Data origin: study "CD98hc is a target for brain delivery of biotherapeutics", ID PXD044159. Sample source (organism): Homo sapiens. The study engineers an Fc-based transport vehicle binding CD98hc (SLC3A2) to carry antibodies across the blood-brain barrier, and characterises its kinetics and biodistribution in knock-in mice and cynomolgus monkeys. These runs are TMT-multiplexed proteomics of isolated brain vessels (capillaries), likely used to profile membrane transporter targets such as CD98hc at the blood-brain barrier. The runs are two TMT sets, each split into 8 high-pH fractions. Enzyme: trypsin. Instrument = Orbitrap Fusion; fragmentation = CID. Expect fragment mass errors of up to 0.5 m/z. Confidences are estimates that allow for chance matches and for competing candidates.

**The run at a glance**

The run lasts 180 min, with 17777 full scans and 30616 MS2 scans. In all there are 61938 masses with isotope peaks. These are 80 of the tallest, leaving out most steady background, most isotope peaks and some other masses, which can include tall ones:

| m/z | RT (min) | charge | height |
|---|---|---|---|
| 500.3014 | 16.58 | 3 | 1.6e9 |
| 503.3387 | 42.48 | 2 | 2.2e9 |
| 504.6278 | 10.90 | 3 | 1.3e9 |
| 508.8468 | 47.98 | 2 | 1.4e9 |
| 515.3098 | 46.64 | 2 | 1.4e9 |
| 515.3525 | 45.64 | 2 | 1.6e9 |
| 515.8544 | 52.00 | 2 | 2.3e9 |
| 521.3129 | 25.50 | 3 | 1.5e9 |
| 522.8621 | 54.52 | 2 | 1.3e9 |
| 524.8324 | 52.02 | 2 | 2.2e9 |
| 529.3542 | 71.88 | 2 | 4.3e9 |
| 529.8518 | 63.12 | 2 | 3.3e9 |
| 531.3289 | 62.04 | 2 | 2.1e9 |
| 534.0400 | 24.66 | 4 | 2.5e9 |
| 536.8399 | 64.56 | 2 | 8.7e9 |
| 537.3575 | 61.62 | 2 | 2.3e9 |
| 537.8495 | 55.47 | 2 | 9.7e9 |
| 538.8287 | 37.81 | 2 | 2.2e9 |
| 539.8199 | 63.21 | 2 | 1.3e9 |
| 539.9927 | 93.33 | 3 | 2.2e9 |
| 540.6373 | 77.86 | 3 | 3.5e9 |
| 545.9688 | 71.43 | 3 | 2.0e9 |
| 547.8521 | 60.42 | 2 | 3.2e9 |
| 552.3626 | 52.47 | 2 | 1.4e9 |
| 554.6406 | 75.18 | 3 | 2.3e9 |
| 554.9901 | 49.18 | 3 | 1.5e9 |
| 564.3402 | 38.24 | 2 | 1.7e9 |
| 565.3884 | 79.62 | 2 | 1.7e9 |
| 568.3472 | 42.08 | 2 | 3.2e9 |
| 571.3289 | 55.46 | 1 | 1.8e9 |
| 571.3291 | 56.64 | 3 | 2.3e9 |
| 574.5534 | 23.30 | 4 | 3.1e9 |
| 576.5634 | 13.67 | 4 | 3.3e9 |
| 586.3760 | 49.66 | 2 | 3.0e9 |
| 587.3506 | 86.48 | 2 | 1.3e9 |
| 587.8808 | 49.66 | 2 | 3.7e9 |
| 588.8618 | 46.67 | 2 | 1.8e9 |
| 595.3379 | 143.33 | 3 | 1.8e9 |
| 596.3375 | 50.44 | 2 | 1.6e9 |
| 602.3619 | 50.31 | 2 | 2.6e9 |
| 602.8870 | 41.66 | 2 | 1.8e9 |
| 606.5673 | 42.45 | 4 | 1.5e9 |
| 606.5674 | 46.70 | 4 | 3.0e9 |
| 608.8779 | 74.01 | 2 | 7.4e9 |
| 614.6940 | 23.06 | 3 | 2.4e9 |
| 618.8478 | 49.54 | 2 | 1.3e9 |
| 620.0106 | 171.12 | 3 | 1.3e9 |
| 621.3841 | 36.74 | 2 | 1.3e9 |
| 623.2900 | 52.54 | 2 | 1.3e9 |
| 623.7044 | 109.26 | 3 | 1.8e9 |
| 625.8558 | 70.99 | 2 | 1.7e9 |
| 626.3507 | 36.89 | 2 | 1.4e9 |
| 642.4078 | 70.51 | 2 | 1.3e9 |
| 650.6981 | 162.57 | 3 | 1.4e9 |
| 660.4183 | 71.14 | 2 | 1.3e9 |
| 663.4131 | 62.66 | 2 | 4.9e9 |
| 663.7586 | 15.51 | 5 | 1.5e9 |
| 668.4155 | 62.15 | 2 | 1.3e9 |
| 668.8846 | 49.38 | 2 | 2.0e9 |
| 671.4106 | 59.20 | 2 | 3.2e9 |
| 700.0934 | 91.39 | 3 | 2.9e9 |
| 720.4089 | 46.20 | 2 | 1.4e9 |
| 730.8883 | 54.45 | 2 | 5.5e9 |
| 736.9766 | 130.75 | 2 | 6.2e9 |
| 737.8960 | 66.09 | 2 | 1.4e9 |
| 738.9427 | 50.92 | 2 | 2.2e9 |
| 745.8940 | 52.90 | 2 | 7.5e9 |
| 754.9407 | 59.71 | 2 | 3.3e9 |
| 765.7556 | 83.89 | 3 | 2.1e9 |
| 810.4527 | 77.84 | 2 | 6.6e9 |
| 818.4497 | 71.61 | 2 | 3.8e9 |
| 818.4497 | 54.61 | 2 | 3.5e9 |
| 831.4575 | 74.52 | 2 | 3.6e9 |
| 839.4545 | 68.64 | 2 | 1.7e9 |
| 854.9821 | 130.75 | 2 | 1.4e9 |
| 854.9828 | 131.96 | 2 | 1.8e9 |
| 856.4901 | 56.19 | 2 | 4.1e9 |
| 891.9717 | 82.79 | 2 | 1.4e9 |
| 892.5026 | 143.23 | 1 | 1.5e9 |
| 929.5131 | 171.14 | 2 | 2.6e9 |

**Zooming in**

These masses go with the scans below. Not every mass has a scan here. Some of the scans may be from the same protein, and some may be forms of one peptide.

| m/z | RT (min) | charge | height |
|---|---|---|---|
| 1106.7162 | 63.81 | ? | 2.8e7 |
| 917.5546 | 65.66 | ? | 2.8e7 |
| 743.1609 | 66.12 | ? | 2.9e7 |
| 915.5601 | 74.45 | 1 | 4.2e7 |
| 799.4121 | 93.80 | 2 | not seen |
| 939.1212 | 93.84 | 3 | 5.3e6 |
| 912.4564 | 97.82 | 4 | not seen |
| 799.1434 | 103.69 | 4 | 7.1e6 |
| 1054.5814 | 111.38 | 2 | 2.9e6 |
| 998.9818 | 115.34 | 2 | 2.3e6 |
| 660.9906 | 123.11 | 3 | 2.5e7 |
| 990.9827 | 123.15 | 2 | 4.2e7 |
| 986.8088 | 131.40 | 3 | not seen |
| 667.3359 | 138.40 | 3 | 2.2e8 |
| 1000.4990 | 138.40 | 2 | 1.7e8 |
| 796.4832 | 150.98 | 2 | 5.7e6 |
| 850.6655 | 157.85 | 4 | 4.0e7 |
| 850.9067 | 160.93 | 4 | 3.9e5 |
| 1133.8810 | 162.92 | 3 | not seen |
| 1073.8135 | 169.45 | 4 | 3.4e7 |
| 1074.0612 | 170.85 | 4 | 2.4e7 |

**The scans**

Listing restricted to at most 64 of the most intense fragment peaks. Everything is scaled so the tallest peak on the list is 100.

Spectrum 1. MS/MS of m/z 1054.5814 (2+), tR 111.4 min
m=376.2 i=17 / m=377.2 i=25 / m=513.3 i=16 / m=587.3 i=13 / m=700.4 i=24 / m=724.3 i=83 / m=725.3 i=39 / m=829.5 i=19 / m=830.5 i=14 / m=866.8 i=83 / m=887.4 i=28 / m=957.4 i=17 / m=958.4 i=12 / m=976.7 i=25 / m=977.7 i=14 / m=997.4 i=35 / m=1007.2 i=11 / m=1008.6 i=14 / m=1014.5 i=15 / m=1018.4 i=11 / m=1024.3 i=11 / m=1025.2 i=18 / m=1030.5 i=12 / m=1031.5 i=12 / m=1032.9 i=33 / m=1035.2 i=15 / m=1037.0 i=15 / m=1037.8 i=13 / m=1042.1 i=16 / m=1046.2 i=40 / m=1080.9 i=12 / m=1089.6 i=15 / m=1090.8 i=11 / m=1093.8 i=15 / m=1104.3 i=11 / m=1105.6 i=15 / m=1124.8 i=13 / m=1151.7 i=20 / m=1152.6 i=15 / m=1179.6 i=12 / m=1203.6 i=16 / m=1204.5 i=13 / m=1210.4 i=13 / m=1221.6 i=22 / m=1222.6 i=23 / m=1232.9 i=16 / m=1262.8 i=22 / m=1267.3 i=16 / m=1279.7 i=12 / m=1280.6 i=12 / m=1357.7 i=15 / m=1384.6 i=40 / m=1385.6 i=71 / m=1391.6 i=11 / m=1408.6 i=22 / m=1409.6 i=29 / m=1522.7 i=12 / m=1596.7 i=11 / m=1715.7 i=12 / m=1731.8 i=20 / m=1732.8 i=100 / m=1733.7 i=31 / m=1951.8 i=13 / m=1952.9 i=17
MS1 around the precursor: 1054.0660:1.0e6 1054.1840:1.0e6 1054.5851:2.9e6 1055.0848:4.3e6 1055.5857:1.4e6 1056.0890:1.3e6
What it could be:
- [TMT6plex]-FPLIEQTYYPNHK[TMT6plex]	0.99
Protein: Synapsin-2 (SYN2, Q92777)
Annotated peaks:
y1: 376.2
b1: 377.2
y2: 513.3
b3: 587.3
b4: 700.4
y4: 724.3
y4 M+1: 725.3
b5: 829.5
y12(2+) or b12(2+): 866.8
y5: 887.4
b6: 957.4
b6 M+1: 958.4
a7: 1030.5
y7: 1151.7
y7 M+1: 1152.6
b8-18: 1203.6
b8: 1221.6
y8: 1279.7
b9: 1384.6
y9-17: 1391.6
y9: 1408.6
b12-17: 1715.7
y12: 1731.8
b12: 1732.8
b12 M+1: 1733.7

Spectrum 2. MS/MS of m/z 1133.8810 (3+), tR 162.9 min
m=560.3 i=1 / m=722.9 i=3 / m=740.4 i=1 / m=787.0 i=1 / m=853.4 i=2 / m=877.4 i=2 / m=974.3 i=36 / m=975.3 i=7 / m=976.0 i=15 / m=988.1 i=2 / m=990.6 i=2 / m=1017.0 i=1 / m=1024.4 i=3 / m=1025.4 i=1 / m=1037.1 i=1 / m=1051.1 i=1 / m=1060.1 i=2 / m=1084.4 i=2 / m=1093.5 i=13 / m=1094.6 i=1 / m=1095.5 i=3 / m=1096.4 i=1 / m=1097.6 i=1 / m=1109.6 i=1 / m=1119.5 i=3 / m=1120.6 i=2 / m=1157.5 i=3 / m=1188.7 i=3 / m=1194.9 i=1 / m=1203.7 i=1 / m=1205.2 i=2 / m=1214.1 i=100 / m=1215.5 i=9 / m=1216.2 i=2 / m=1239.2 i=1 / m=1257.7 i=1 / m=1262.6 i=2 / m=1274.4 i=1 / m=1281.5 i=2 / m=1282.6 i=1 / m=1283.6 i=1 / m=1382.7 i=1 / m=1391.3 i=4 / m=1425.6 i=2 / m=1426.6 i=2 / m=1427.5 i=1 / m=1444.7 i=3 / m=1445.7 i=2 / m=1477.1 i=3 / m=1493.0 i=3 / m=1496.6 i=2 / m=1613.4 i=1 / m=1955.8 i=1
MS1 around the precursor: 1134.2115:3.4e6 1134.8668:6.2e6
What it could be:
- [TMT6plex]-WPNLIHEPLDQGNC[Carbamidomethyl]AGSWAFSTAAVASDR	0.99
Protein: Tubulointerstitial nephritis antigen-like (TINAGL1, Q9GZM7)
Annotated peaks:
b10(2+): 722.9
b4: 740.4
b5: 853.4
y9: 877.4
y10: 1024.4
y10 M+1: 1025.4
b17(2+): 1060.1
y11: 1095.5
y11 M+1: 1096.4
b7: 1119.5
b7 M+1: 1120.6
y12: 1281.5
y12 M+1: 1282.6
y14: 1425.6
y14 M+1: 1426.6
b10: 1444.7
b10 M+1: 1445.7
b25(2+): 1477.1
y28(2+): 1493.0
y15: 1496.6
y19: 1955.8

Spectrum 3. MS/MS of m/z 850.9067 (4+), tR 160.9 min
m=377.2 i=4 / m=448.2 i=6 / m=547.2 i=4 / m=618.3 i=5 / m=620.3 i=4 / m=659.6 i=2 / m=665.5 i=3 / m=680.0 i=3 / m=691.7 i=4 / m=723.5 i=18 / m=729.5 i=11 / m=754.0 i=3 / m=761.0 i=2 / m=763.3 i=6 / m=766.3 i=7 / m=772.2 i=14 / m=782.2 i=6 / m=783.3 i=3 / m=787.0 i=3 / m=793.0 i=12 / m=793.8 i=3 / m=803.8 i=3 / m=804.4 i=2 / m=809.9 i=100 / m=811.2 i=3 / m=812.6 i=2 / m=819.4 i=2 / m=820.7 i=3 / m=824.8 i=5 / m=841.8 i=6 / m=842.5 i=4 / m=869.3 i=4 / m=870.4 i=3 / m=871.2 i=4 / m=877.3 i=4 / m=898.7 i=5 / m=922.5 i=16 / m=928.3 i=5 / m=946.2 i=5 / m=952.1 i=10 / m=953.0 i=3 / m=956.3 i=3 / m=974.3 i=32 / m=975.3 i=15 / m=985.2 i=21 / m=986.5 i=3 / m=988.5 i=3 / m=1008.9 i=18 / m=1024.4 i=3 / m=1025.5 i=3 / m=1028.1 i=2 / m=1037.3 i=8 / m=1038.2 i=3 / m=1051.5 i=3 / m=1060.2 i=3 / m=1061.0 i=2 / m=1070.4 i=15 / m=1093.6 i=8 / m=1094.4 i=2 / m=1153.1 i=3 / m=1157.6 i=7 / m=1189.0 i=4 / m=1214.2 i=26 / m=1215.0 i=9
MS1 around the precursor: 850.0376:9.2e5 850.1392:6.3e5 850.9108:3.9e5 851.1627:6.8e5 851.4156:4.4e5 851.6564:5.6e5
What it could be:
- [TMT6plex]-WPNLIHEPLDQGN[Deamidated]C[Carbamidomethyl]AGSWAFSTAAVASDR	0.35
- [TMT6plex]-WPN[Deamidated]LIHEPLDQGNC[Carbamidomethyl]AGSWAFSTAAVASDR	0.35
- [TMT6plex]-WPNLIHEPLDQ[Deamidated]GNC[Carbamidomethyl]AGSWAFSTAAVASDR	0.10
- another sequence or form	0.20
The peaks do not settle the modification site.
Protein: Tubulointerstitial nephritis antigen-like (TINAGL1, Q9GZM7), if the peptide is right
Annotated peaks under the best match:
y3: 377.2
y4: 448.2
y5: 547.2
y6: 618.3
b15(2+): 988.5
y10: 1024.4

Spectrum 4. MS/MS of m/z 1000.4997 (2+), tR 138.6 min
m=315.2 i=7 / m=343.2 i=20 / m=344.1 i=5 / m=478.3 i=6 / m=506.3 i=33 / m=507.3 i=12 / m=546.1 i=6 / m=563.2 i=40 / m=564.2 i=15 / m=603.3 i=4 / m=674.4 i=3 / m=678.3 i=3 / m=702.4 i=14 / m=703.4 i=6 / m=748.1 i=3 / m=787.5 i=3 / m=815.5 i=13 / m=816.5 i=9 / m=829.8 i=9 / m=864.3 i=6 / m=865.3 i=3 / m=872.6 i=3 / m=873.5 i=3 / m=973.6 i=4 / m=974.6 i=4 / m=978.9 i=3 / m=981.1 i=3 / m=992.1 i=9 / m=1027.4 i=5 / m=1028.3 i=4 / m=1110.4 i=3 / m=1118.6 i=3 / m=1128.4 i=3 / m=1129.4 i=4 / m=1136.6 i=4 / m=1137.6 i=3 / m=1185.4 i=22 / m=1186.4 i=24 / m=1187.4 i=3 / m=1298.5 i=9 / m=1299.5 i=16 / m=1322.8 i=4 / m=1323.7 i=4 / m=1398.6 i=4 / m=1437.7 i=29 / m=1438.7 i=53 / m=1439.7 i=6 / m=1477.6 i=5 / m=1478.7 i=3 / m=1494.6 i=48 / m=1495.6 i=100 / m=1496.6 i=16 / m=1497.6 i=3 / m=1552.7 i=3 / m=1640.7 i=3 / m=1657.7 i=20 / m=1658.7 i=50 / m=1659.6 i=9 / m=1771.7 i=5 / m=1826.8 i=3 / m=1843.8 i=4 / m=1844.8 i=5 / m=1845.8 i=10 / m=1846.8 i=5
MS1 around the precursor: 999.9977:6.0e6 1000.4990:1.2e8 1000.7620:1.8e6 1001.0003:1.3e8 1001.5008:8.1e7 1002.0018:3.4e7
What it could be:
- [TMT6plex]-IYPVLGTYWDNC[Carbamidomethyl]NR	0.99
Protein: Tubulointerstitial nephritis antigen-like (TINAGL1, Q9GZM7)
Annotated peaks:
a1: 315.2
b1: 343.2
a2: 478.3
b2: 506.3
b2 M+1: 507.3
y4-17: 546.1
y4: 563.2
y4 M+1: 564.2
b3: 603.3
a4: 674.4
y5: 678.3
b4: 702.4
b4 M+1: 703.4
a5: 787.5
b5: 815.5
y13(2+): 829.8
y6: 864.3
y6 M+1: 865.3
b6: 872.6
b7: 973.6
y7: 1027.4
y8-18: 1110.4
b8-18: 1118.6
y8: 1128.4
b8: 1136.6
b8 M+1: 1137.6
y9: 1185.4
y10: 1298.5
b9: 1322.8
b9 M+1: 1323.7
b10: 1437.7
y12-17: 1477.6
y12-17 M+1: 1478.7
y12: 1494.6
y13-17: 1640.7
y13: 1657.7

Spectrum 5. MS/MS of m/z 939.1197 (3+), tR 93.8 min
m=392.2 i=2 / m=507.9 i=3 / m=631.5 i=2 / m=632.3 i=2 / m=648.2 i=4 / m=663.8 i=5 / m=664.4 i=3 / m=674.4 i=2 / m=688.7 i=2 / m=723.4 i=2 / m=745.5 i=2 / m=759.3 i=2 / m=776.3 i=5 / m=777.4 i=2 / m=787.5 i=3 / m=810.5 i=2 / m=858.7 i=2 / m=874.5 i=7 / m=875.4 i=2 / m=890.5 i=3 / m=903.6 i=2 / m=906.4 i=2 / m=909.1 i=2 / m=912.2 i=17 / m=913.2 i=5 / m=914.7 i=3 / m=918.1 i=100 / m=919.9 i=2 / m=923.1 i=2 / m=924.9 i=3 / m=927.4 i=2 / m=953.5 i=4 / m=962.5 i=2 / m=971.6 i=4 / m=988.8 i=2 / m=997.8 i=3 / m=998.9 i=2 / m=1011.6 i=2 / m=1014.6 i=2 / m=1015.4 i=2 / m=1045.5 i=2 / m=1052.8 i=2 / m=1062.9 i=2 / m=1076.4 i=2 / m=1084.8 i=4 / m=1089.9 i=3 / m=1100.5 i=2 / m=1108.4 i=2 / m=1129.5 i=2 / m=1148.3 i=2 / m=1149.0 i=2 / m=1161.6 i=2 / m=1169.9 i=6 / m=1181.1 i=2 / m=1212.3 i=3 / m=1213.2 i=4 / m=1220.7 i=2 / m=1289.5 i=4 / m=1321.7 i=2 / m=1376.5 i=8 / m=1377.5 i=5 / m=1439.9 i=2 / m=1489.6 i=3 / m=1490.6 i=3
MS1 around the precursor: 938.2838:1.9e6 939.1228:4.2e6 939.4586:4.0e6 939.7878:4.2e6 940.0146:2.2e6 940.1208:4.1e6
What it could be:
- [TMT6plex]-M[Oxidation]TPVLSPQNLLSC[Carbamidomethyl]DTHQQQGC[Carbamidomethyl]R	0.65
- [TMT6plex]-MTP[Oxidation]VLSPQNLLSC[Carbamidomethyl]DTHQQQGC[Carbamidomethyl]R	0.35
The peaks do not settle the modification site.
Protein: Tubulointerstitial nephritis antigen-like (TINAGL1, Q9GZM7)
Annotated peaks under the best match:
y8(2+): 507.9
y5: 648.2
b4: 674.4
y12(2+): 745.5
y6: 776.3
y6 M+1: 777.4
b5: 787.5
b6: 874.5
b6 M+1: 875.4
b7-18: 953.5
b16-18(2+): 1011.6
b17(2+): 1084.8
y10: 1289.5
y11: 1376.5
y11 M+1: 1377.5
b11: 1439.9
y12: 1489.6
y12 M+1: 1490.6

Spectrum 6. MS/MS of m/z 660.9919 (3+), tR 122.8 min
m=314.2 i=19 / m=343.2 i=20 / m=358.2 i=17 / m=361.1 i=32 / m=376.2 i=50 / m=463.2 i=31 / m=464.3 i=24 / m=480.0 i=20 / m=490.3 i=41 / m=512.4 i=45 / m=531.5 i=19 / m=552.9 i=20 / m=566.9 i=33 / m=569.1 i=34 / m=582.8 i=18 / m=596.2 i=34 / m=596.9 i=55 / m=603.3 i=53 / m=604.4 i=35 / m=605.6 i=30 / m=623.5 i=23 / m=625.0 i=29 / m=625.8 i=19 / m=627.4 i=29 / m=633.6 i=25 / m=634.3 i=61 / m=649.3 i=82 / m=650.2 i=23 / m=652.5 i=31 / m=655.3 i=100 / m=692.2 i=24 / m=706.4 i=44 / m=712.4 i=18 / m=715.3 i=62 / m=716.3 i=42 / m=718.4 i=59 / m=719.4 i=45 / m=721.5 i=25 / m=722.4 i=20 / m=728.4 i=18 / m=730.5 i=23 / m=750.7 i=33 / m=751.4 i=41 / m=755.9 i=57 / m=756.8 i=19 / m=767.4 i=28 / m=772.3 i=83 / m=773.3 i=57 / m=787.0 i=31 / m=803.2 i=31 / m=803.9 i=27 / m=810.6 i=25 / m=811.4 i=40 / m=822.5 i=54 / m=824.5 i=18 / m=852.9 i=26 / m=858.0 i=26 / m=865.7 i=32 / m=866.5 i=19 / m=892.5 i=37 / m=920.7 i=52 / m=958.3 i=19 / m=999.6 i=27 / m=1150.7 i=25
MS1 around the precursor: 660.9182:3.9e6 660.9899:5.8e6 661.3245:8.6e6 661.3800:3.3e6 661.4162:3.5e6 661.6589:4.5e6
What it could be:
- [TMT6plex]-YWTAANSWGPAWGER	0.90
Protein: Tubulointerstitial nephritis antigen-like (TINAGL1, Q9GZM7)
Annotated peaks:
y3-18: 343.2
y6(2+): 358.2
y3: 361.1
y8(2+): 480.0
b7(2+): 512.4
b9-18(2+): 625.0
a3: 652.5
prec-18(3+): 655.3
y6: 715.3
b4: 751.4
y7: 772.3
b12(2+): 811.4
b5: 822.5
y8: 958.3

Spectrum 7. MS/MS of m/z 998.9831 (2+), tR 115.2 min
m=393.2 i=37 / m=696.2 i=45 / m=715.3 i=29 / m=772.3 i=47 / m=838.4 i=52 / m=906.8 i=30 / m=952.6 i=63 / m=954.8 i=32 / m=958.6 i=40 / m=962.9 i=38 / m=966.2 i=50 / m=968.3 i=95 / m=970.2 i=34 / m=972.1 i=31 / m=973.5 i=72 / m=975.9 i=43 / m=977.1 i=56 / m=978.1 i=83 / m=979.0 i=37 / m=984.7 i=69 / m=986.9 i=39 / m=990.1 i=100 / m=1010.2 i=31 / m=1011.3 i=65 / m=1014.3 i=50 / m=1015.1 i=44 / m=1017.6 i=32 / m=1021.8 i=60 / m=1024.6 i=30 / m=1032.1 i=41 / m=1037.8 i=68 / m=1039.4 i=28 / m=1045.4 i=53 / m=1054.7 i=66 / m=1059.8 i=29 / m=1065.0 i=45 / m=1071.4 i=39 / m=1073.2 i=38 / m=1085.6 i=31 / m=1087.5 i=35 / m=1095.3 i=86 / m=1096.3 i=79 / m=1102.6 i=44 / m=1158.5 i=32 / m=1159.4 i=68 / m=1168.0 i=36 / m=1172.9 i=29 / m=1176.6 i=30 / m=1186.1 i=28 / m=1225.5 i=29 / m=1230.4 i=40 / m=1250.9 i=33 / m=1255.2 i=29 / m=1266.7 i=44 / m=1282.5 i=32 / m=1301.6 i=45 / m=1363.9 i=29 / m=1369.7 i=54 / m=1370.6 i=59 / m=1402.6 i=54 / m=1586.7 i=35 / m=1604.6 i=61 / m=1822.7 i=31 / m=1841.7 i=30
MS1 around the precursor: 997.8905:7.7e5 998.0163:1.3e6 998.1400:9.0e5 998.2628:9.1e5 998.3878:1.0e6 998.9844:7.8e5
Against scan 6, this peptide measures about 16.00 Da heavier. Recurring here: scan 6's y6 and y7. Shifted by that mass: that scan's b5 to 838.4.
What it could be:
- [TMT6plex]-YW[Oxidation]TAANSWGPAWGER	0.90
Protein: Tubulointerstitial nephritis antigen-like (TINAGL1, Q9GZM7)
Annotated peaks:
b1: 393.2
b3: 696.2
y6: 715.3
y7: 772.3
b5: 838.4
prec-18(2+): 990.1
b7: 1039.4
y9: 1045.4
y10: 1159.4
b8: 1225.5
y11: 1230.4
b9: 1282.5
y12: 1301.6
y13: 1402.6
y14: 1604.6
b14: 1822.7

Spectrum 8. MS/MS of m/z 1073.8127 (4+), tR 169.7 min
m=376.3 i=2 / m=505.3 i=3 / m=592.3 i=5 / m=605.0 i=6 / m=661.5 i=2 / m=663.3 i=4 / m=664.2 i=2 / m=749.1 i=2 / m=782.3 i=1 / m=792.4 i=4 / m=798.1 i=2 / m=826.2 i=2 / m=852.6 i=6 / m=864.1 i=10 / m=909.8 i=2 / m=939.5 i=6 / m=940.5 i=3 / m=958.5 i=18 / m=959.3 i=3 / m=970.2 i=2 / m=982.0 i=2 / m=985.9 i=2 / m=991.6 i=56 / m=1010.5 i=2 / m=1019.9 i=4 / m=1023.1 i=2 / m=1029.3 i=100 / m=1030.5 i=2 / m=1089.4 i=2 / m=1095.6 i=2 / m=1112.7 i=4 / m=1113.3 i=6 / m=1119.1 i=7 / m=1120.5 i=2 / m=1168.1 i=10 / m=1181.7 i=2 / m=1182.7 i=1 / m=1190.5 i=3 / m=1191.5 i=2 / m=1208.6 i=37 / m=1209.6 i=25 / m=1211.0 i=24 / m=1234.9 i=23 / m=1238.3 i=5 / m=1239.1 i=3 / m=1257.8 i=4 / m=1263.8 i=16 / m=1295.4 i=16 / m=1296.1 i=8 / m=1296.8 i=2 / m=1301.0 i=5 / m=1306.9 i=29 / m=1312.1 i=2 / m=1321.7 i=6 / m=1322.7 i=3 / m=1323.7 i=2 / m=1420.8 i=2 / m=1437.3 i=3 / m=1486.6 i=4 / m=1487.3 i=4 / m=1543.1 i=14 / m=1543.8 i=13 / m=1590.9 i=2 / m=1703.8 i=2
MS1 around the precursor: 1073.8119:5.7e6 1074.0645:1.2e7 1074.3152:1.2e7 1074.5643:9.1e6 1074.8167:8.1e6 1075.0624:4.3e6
What it could be:
- [TMT6plex]-LGTIRPSSSVMNM[Oxidation]HEIYTVLNPGEVLPTAFEASEK[TMT6plex]	0.45
- [TMT6plex]-LGTIRPSSSVM[Oxidation]NMHEIYTVLNPGEVLPTAFEASEK[TMT6plex]	0.40
The peaks do not settle the modification site.
Protein: Tubulointerstitial nephritis antigen-like (TINAGL1, Q9GZM7)
Annotated peaks under the best match:
y1: 376.3
y2: 505.3
y3: 592.3
y9(2+): 605.0
y4: 663.3
y4 M+1: 664.2
y5: 792.4
y14(2+): 852.6
b21(3+): 864.1
y6: 939.5
y6 M+1: 940.5
b24(3+): 958.5
b25(3+): 991.6
y7: 1010.5
b26(3+): 1029.3
y9-18: 1190.5
y9-18 M+1: 1191.5
y9: 1208.6
y9 M+1: 1209.6
b31(3+): 1211.0
b20(2+): 1238.3
b33(3+): 1263.8
b21(2+): 1295.4
y10: 1321.7
y10 M+1: 1322.7
y11: 1420.8
b25(2+): 1486.6
b26(2+): 1543.1

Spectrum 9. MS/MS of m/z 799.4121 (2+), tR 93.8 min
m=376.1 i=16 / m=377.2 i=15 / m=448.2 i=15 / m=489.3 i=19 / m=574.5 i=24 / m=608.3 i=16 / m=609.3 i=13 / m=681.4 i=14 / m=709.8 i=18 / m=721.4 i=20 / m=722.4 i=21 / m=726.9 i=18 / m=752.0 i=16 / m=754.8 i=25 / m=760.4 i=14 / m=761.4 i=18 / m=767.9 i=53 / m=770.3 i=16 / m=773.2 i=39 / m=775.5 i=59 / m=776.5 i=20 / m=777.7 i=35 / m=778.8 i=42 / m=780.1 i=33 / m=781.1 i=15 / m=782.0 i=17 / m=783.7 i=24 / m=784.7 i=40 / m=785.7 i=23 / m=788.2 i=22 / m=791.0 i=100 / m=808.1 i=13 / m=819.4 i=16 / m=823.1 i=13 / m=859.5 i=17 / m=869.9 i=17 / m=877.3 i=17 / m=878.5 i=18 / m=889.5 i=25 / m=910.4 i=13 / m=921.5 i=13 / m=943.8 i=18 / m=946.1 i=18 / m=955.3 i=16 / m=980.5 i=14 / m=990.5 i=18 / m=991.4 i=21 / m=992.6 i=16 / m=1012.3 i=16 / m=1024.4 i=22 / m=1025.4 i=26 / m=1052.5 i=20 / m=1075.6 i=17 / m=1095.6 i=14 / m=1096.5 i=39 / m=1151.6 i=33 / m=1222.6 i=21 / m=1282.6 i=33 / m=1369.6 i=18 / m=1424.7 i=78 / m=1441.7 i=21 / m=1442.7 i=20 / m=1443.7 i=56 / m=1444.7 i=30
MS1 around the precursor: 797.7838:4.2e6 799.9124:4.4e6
Against scan 2, the neutral mass is about 1801.81 Da lighter. The peaks in common include scan 2's y9, y10 and y11.
What it could be:
- [TMT6plex]-SWAFSTAAVASDR	0.60
- another sequence or form	0.40
Protein: Tubulointerstitial nephritis antigen-like (TINAGL1, Q9GZM7), if the peptide is right
Annotated peaks:
y4: 448.2
b3: 574.5
b4: 721.4
y9-18: 859.5
y9: 877.3
b7: 980.5
y10: 1024.4
y11: 1095.6

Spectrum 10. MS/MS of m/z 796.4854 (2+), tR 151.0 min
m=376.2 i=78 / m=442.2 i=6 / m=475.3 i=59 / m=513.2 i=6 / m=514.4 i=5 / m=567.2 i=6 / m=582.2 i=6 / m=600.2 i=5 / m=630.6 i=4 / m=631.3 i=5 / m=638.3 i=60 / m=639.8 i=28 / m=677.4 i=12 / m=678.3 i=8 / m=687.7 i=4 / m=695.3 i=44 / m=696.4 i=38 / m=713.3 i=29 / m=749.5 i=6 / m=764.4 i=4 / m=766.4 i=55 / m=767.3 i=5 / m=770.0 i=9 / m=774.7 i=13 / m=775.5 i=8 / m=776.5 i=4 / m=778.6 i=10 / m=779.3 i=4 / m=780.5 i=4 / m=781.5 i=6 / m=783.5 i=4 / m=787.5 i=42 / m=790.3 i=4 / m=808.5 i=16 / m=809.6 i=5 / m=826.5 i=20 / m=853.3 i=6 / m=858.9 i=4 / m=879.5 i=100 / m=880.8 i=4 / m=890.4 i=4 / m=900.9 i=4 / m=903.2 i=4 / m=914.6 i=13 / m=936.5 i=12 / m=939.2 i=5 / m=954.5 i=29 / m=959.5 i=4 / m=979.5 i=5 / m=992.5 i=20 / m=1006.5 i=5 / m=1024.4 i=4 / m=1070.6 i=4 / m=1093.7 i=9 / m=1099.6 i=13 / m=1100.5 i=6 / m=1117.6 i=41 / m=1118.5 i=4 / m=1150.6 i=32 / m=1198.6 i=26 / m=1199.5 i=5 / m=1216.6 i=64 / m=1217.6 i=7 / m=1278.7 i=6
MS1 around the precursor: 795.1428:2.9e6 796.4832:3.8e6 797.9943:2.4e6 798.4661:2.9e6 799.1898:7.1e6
What it could be:
- SLLQGTILQYVK[TMT6plex]	0.99
Protein: Cytoplasmic FMR1-interacting protein 2 (CYFIP2, Q96F07) (or a close relative)
Annotated peaks:
y1: 376.2
b4: 442.2
y2: 475.3
b6-18: 582.2
b6: 600.2
y3: 638.3
y9(2+): 639.8
b7-18: 695.3
b7: 713.3
y4: 766.4
y4 M+1: 767.3
prec-18(2+): 787.5
b8-18: 808.5
b8-18 M+1: 809.6
b8: 826.5
y5: 879.5
b9-18: 936.5
b9: 954.5
y6: 992.5
y7: 1093.7
b10-18: 1099.6
b10: 1117.6
b10 M+1: 1118.5
y8: 1150.6
b11-18: 1198.6
b11: 1216.6
b11 M+1: 1217.6
y9: 1278.7

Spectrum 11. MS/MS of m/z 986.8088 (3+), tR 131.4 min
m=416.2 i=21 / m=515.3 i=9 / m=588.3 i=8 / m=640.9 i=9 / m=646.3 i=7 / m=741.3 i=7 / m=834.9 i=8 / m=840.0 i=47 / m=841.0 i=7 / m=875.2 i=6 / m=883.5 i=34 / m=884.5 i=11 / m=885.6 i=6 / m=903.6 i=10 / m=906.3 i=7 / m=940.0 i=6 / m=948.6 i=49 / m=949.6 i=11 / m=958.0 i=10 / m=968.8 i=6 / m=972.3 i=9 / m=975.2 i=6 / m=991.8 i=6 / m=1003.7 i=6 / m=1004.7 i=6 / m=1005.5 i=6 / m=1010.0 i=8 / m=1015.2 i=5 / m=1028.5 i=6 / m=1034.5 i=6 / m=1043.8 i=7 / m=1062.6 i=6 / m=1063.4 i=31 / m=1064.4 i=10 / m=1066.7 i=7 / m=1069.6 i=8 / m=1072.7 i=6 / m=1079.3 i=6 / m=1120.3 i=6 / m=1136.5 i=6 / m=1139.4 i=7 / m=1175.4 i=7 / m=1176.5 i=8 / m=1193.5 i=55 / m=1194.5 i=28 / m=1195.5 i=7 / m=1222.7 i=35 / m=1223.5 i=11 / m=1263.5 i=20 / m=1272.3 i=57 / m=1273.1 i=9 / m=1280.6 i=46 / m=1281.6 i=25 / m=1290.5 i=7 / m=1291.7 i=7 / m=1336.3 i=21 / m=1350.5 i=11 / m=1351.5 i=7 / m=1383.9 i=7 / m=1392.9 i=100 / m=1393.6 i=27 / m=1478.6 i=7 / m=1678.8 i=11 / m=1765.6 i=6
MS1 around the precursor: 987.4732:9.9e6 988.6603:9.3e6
What it could be:
- [TMT6plex]-WTC[Carbamidomethyl]TQSSISPQYNIC[Carbamidomethyl]EQMVQIR	0.99
Protein: Cytoplasmic FMR1-interacting protein 2 (CYFIP2, Q96F07)
Annotated peaks:
y3 or b1: 416.2
y4: 515.3
b9(2+): 640.9
y5: 646.3
b12(2+): 834.9
y13(2+): 840.0
y14(2+): 883.5
y7: 903.6
b5: 906.3
b14(2+): 948.6
b15(2+): 1028.5
y8: 1063.4
y8 M+1: 1064.4
b8: 1193.5
b8 M+1: 1194.5
b18(2+): 1222.7
y21(2+) or b19(2+): 1272.3
b9: 1280.6
b9 M+1: 1281.6
y10: 1290.5
y10 M+1: 1291.7
b20(2+): 1336.3
b21(2+): 1392.9
y13: 1678.8

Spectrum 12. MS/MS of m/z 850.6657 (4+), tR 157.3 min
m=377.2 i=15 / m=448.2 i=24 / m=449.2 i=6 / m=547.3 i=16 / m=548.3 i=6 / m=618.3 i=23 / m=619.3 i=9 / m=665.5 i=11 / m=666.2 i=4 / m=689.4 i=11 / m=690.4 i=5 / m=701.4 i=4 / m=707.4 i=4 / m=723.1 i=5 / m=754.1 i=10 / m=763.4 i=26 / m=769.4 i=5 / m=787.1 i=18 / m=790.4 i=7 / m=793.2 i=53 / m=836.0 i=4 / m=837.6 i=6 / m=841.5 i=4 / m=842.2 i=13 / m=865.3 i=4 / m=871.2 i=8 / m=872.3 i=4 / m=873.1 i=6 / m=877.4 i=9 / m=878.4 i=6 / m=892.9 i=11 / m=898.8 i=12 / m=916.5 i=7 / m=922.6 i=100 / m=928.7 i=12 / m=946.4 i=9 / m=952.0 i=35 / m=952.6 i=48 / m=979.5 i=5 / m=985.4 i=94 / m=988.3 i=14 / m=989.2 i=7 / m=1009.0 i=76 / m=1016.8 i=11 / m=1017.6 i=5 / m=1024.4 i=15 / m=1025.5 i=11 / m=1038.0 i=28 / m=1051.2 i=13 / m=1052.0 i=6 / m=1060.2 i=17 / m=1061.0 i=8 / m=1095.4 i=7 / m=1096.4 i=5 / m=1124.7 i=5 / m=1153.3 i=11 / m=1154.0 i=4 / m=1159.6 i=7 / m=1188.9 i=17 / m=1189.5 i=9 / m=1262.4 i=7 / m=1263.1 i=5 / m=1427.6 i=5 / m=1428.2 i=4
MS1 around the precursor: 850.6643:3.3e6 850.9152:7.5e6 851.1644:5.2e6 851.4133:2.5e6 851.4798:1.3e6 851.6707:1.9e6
The same neutral mass as scan 2, in a different charge state, but 6 min earlier. Shared peaks include scan 2's b10(2+), b17(2+), y9, y10 and y11.
What it could be:
- [TMT6plex]-WPNLIHEPLDQGNC[Carbamidomethyl]AGSWAFSTAAVASDR	0.99
Protein: Tubulointerstitial nephritis antigen-like (TINAGL1, Q9GZM7)
Annotated peaks:
y3: 377.2
y4: 448.2
y4 M+1: 449.2
y5: 547.3
y6: 618.3
y6 M+1: 619.3
b9(2+): 665.5
y7: 689.4
y7 M+1: 690.4
b10(2+): 723.1
b11(2+): 787.1
y8: 790.4
y9: 877.4
y9 M+1: 878.4
b14(2+): 952.6
b15(2+): 988.3
b16(2+): 1016.8
y10: 1024.4
y10 M+1: 1025.5
b17-18(2+): 1051.2
b17(2+): 1060.2
y11: 1095.4
y11 M+1: 1096.4
b18(2+): 1153.3
b19(2+): 1188.9

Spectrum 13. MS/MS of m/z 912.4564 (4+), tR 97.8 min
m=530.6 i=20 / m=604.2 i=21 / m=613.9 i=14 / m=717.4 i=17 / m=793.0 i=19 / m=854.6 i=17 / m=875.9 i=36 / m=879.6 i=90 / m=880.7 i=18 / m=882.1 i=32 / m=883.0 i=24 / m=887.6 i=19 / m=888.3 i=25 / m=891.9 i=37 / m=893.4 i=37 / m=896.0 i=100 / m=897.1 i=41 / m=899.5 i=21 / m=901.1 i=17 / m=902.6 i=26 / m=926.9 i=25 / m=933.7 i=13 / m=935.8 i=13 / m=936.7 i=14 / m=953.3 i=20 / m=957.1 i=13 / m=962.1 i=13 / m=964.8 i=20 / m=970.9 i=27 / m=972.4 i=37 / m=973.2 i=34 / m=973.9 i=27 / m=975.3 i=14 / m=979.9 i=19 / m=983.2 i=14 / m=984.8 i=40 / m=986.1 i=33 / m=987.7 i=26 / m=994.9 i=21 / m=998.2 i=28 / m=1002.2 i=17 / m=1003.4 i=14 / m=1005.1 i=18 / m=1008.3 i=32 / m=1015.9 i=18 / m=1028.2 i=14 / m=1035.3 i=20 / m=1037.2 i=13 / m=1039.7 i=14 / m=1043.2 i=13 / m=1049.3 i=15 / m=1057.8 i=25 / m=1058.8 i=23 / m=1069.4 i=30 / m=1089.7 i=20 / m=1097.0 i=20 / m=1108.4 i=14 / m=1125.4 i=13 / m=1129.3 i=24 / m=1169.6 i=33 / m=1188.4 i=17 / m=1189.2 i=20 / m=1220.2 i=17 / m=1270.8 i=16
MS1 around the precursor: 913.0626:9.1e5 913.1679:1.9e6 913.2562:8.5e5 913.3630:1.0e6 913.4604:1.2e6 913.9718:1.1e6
What it could be: no reliable match

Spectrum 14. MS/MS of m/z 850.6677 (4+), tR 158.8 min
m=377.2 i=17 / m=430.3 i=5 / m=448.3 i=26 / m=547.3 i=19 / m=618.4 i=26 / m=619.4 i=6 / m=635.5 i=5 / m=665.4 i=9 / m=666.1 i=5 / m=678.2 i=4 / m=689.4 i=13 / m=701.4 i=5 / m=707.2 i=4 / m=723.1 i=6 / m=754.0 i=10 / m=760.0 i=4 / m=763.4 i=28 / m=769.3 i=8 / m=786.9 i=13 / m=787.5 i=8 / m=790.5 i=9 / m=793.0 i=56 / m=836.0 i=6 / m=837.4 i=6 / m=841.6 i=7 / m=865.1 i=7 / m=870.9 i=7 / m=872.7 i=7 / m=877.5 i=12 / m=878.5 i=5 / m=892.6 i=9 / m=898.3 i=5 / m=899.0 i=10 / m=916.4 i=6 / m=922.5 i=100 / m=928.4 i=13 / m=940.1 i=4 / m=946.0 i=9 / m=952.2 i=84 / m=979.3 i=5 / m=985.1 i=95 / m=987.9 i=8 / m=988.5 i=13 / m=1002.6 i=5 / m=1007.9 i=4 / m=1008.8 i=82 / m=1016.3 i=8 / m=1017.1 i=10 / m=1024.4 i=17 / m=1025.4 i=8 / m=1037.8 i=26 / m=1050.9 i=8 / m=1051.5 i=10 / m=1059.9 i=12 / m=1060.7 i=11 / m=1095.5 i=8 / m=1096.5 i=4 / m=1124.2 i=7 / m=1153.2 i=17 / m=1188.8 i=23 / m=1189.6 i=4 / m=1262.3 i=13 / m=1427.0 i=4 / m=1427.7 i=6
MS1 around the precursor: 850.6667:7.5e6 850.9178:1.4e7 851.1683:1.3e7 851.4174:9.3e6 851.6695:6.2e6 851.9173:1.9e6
Same precursor as scan 12, but 2 min later. The peaks in common include that scan's y4, y5, y6, y7, y8, y9, y10 and y11.
What it could be:
- [TMT6plex]-WPNLIHEPLDQGNC[Carbamidomethyl]AGSWAFSTAAVASDR	0.99
Protein: Tubulointerstitial nephritis antigen-like (TINAGL1, Q9GZM7)
Annotated peaks:
y3: 377.2
y4-18: 430.3
y4: 448.3
y5: 547.3
y6: 618.4
y6 M+1: 619.4
b9(2+): 665.4
y7: 689.4
b10(2+): 723.1
b11(2+): 786.9
y8: 790.5
b13(2+): 872.7
y9: 877.5
y9 M+1: 878.5
b14(2+) or b24(3+): 952.2
b15(2+): 987.9
b16(2+): 1016.3
y10: 1024.4
y10 M+1: 1025.4
b17(2+): 1059.9
y11: 1095.5
y11 M+1: 1096.5
b18(2+): 1153.2
b19(2+): 1188.8
b20(2+): 1262.3

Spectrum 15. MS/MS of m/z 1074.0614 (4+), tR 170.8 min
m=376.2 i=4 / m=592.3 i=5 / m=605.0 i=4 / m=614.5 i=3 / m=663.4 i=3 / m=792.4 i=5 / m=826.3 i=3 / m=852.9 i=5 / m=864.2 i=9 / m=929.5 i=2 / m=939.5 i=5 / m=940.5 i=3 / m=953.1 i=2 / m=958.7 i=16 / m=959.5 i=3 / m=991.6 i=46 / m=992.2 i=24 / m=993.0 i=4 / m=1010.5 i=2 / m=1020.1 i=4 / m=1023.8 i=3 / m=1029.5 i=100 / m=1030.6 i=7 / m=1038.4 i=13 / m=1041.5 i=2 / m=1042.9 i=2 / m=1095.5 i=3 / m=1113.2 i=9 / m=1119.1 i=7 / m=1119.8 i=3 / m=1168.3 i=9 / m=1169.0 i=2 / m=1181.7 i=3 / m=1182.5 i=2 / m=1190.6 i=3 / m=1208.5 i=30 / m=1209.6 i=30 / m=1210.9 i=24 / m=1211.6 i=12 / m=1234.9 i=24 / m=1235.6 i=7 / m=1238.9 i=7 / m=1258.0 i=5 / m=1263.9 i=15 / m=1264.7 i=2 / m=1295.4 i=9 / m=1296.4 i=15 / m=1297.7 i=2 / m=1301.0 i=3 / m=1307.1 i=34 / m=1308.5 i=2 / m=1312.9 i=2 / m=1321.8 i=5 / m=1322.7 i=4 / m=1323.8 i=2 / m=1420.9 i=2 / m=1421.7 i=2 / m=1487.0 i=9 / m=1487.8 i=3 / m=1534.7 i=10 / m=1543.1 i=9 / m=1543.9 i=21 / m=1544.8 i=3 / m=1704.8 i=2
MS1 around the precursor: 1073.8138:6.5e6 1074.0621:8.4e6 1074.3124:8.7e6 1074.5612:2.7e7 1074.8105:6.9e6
What it could be:
- [TMT6plex]-LGTIRPSSSVMN[Deamidated]MHEIYTVLNP[Oxidation]GEVLPTAFEASEK[TMT6plex]	0.15
- [TMT6plex]-LGTIRPSSSVMN[Deamidated]M[Oxidation]HEIYTVLNPGEVLPTAFEASEK[TMT6plex]	0.15
- [TMT6plex]-LGTIRPSSSVM[Oxidation]N[Deamidated]MHEIYTVLNPGEVLPTAFEASEK[TMT6plex]	0.15
- [TMT6plex]-LGTIRPSSSVM[Oxidation]NMHEIYTVLN[Deamidated]PGEVLPTAFEASEK[TMT6plex]	0.15
- another sequence or form	0.40
The peaks do not settle the modification site.
Protein: Tubulointerstitial nephritis antigen-like (TINAGL1, Q9GZM7), if the peptide is right
Annotated peaks under the best match:
y1: 376.2
y3: 592.3
y9(2+): 605.0
y4: 663.4
y5: 792.4
y6: 939.5
y6 M+1: 940.5
b24(3+): 958.7
b25(3+): 991.6
y7: 1010.5
b26(3+): 1029.5
b8: 1041.5
b30(3+): 1168.3
y9-18: 1190.6
y9: 1208.5
b10-18: 1209.6
b10-17 or b31(3+): 1210.9
b32(3+): 1234.9
b33(3+): 1263.9
b34(3+): 1307.1
y10: 1321.8
y10 M+1: 1322.7
y11: 1420.9
y11 M+1: 1421.7
b25(2+): 1487.0
b26-17(2+) or b26-18(2+): 1534.7
b26(2+): 1543.1

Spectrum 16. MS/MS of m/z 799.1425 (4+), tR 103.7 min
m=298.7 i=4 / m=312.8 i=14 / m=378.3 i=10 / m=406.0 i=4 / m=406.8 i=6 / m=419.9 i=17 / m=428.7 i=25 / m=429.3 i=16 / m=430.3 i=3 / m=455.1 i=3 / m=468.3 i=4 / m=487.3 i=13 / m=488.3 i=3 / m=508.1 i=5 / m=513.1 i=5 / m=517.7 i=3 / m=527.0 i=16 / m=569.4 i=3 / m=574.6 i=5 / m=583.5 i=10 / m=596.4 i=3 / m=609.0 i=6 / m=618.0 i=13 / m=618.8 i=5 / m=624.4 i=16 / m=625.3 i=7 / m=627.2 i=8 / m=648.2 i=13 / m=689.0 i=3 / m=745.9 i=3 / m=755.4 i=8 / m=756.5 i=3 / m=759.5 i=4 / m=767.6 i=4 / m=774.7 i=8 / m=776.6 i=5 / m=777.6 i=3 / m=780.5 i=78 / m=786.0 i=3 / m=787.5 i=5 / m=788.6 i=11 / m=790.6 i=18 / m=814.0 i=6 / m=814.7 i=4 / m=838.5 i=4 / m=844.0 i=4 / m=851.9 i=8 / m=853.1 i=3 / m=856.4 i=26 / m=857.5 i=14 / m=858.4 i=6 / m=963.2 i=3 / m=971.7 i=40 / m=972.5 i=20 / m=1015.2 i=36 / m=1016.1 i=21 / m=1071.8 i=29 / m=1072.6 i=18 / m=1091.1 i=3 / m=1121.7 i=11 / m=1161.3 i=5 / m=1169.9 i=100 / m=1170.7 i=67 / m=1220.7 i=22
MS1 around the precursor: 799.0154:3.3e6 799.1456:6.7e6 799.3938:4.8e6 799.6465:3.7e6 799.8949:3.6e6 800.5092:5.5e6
What it could be:
- [TMT6plex]-SLGHMTPVLSPQNLLSC[Carbamidomethyl]DTHQQQGC[Carbamidomethyl]R	0.99
Protein: Tubulointerstitial nephritis antigen-like (TINAGL1, Q9GZM7)
Annotated peaks:
b4(2+): 312.8
b5(2+): 378.3
b6(2+): 428.7
b3: 487.3
b3 M+1: 488.3
b8(2+): 527.0
b9(2+): 583.5
b4: 624.4
b4 M+1: 625.3
y5: 648.2
y11(2+): 689.0
b5: 755.4
b5 M+1: 756.5
y20(3+): 780.5
b6-18: 838.5
b6: 856.4
b6 M+1: 857.5
y16(2+): 971.7
y17(2+): 1015.2
y18(2+): 1071.8
y20(2+): 1169.9

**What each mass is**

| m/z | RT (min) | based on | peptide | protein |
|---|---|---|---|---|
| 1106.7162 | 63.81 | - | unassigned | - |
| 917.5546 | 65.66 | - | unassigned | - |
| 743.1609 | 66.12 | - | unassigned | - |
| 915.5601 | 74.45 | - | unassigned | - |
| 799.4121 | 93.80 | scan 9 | [TMT6plex]-SWAFSTAAVASDR (uncertain) | TINAGL1, if the peptide is right |
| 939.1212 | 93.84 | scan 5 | [TMT6plex]-M[Oxidation]TPVLSPQNLLSC[Carbamidomethyl]DTHQQQGC[Carbamidomethyl]R (site uncertain) | TINAGL1 |
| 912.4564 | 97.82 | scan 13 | unassigned | - |
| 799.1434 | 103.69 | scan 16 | [TMT6plex]-SLGHMTPVLSPQNLLSC[Carbamidomethyl]DTHQQQGC[Carbamidomethyl]R | TINAGL1 |
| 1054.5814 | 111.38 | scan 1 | [TMT6plex]-FPLIEQTYYPNHK[TMT6plex] | SYN2 |
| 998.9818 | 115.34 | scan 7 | [TMT6plex]-YW[Oxidation]TAANSWGPAWGER | TINAGL1 |
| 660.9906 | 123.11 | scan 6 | [TMT6plex]-YWTAANSWGPAWGER | TINAGL1 |
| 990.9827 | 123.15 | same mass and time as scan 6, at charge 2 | [TMT6plex]-YWTAANSWGPAWGER | TINAGL1 |
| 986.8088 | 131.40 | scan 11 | [TMT6plex]-WTC[Carbamidomethyl]TQSSISPQYNIC[Carbamidomethyl]EQMVQIR | CYFIP2 |
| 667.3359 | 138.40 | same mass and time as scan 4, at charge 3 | [TMT6plex]-IYPVLGTYWDNC[Carbamidomethyl]NR | TINAGL1 |
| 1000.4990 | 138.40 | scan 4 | [TMT6plex]-IYPVLGTYWDNC[Carbamidomethyl]NR | TINAGL1 |
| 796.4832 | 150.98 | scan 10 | SLLQGTILQYVK[TMT6plex] | CYFIP2 (or a close relative) |
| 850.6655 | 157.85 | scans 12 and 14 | [TMT6plex]-WPNLIHEPLDQGNC[Carbamidomethyl]AGSWAFSTAAVASDR | TINAGL1 |
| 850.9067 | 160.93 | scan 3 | [TMT6plex]-WPNLIHEPLDQGN[Deamidated]C[Carbamidomethyl]AGSWAFSTAAVASDR (only a guess) | TINAGL1, if the peptide is right |
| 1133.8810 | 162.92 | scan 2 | [TMT6plex]-WPNLIHEPLDQGNC[Carbamidomethyl]AGSWAFSTAAVASDR | TINAGL1 |
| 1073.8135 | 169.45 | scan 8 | [TMT6plex]-LGTIRPSSSVMNM[Oxidation]HEIYTVLNPGEVLPTAFEASEK[TMT6plex] (site uncertain) | TINAGL1 |
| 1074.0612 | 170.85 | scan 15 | [TMT6plex]-LGTIRPSSSVMN[Deamidated]MHEIYTVLNP[Oxidation]GEVLPTAFEASEK[TMT6plex] (only a guess) | TINAGL1, if the peptide is right |

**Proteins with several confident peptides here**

- Scans 2, 4, 5, 6, 7, 8, 12, 14 and 16: 6 peptides of Tubulointerstitial nephritis antigen-like (TINAGL1, Q9GZM7). These scans cover residues 111-124, 178-241, 246-271 and 420-434 of its 467 residues. Scans 3, 9 and 15 may belong here too.
- Scans 10 and 11: 2 peptides of Cytoplasmic FMR1-interacting protein 2 (CYFIP2, Q96F07). These scans cover residues 332-353 and 963-974 of its 1278 residues. 1 of the peptides could also come from a close relative.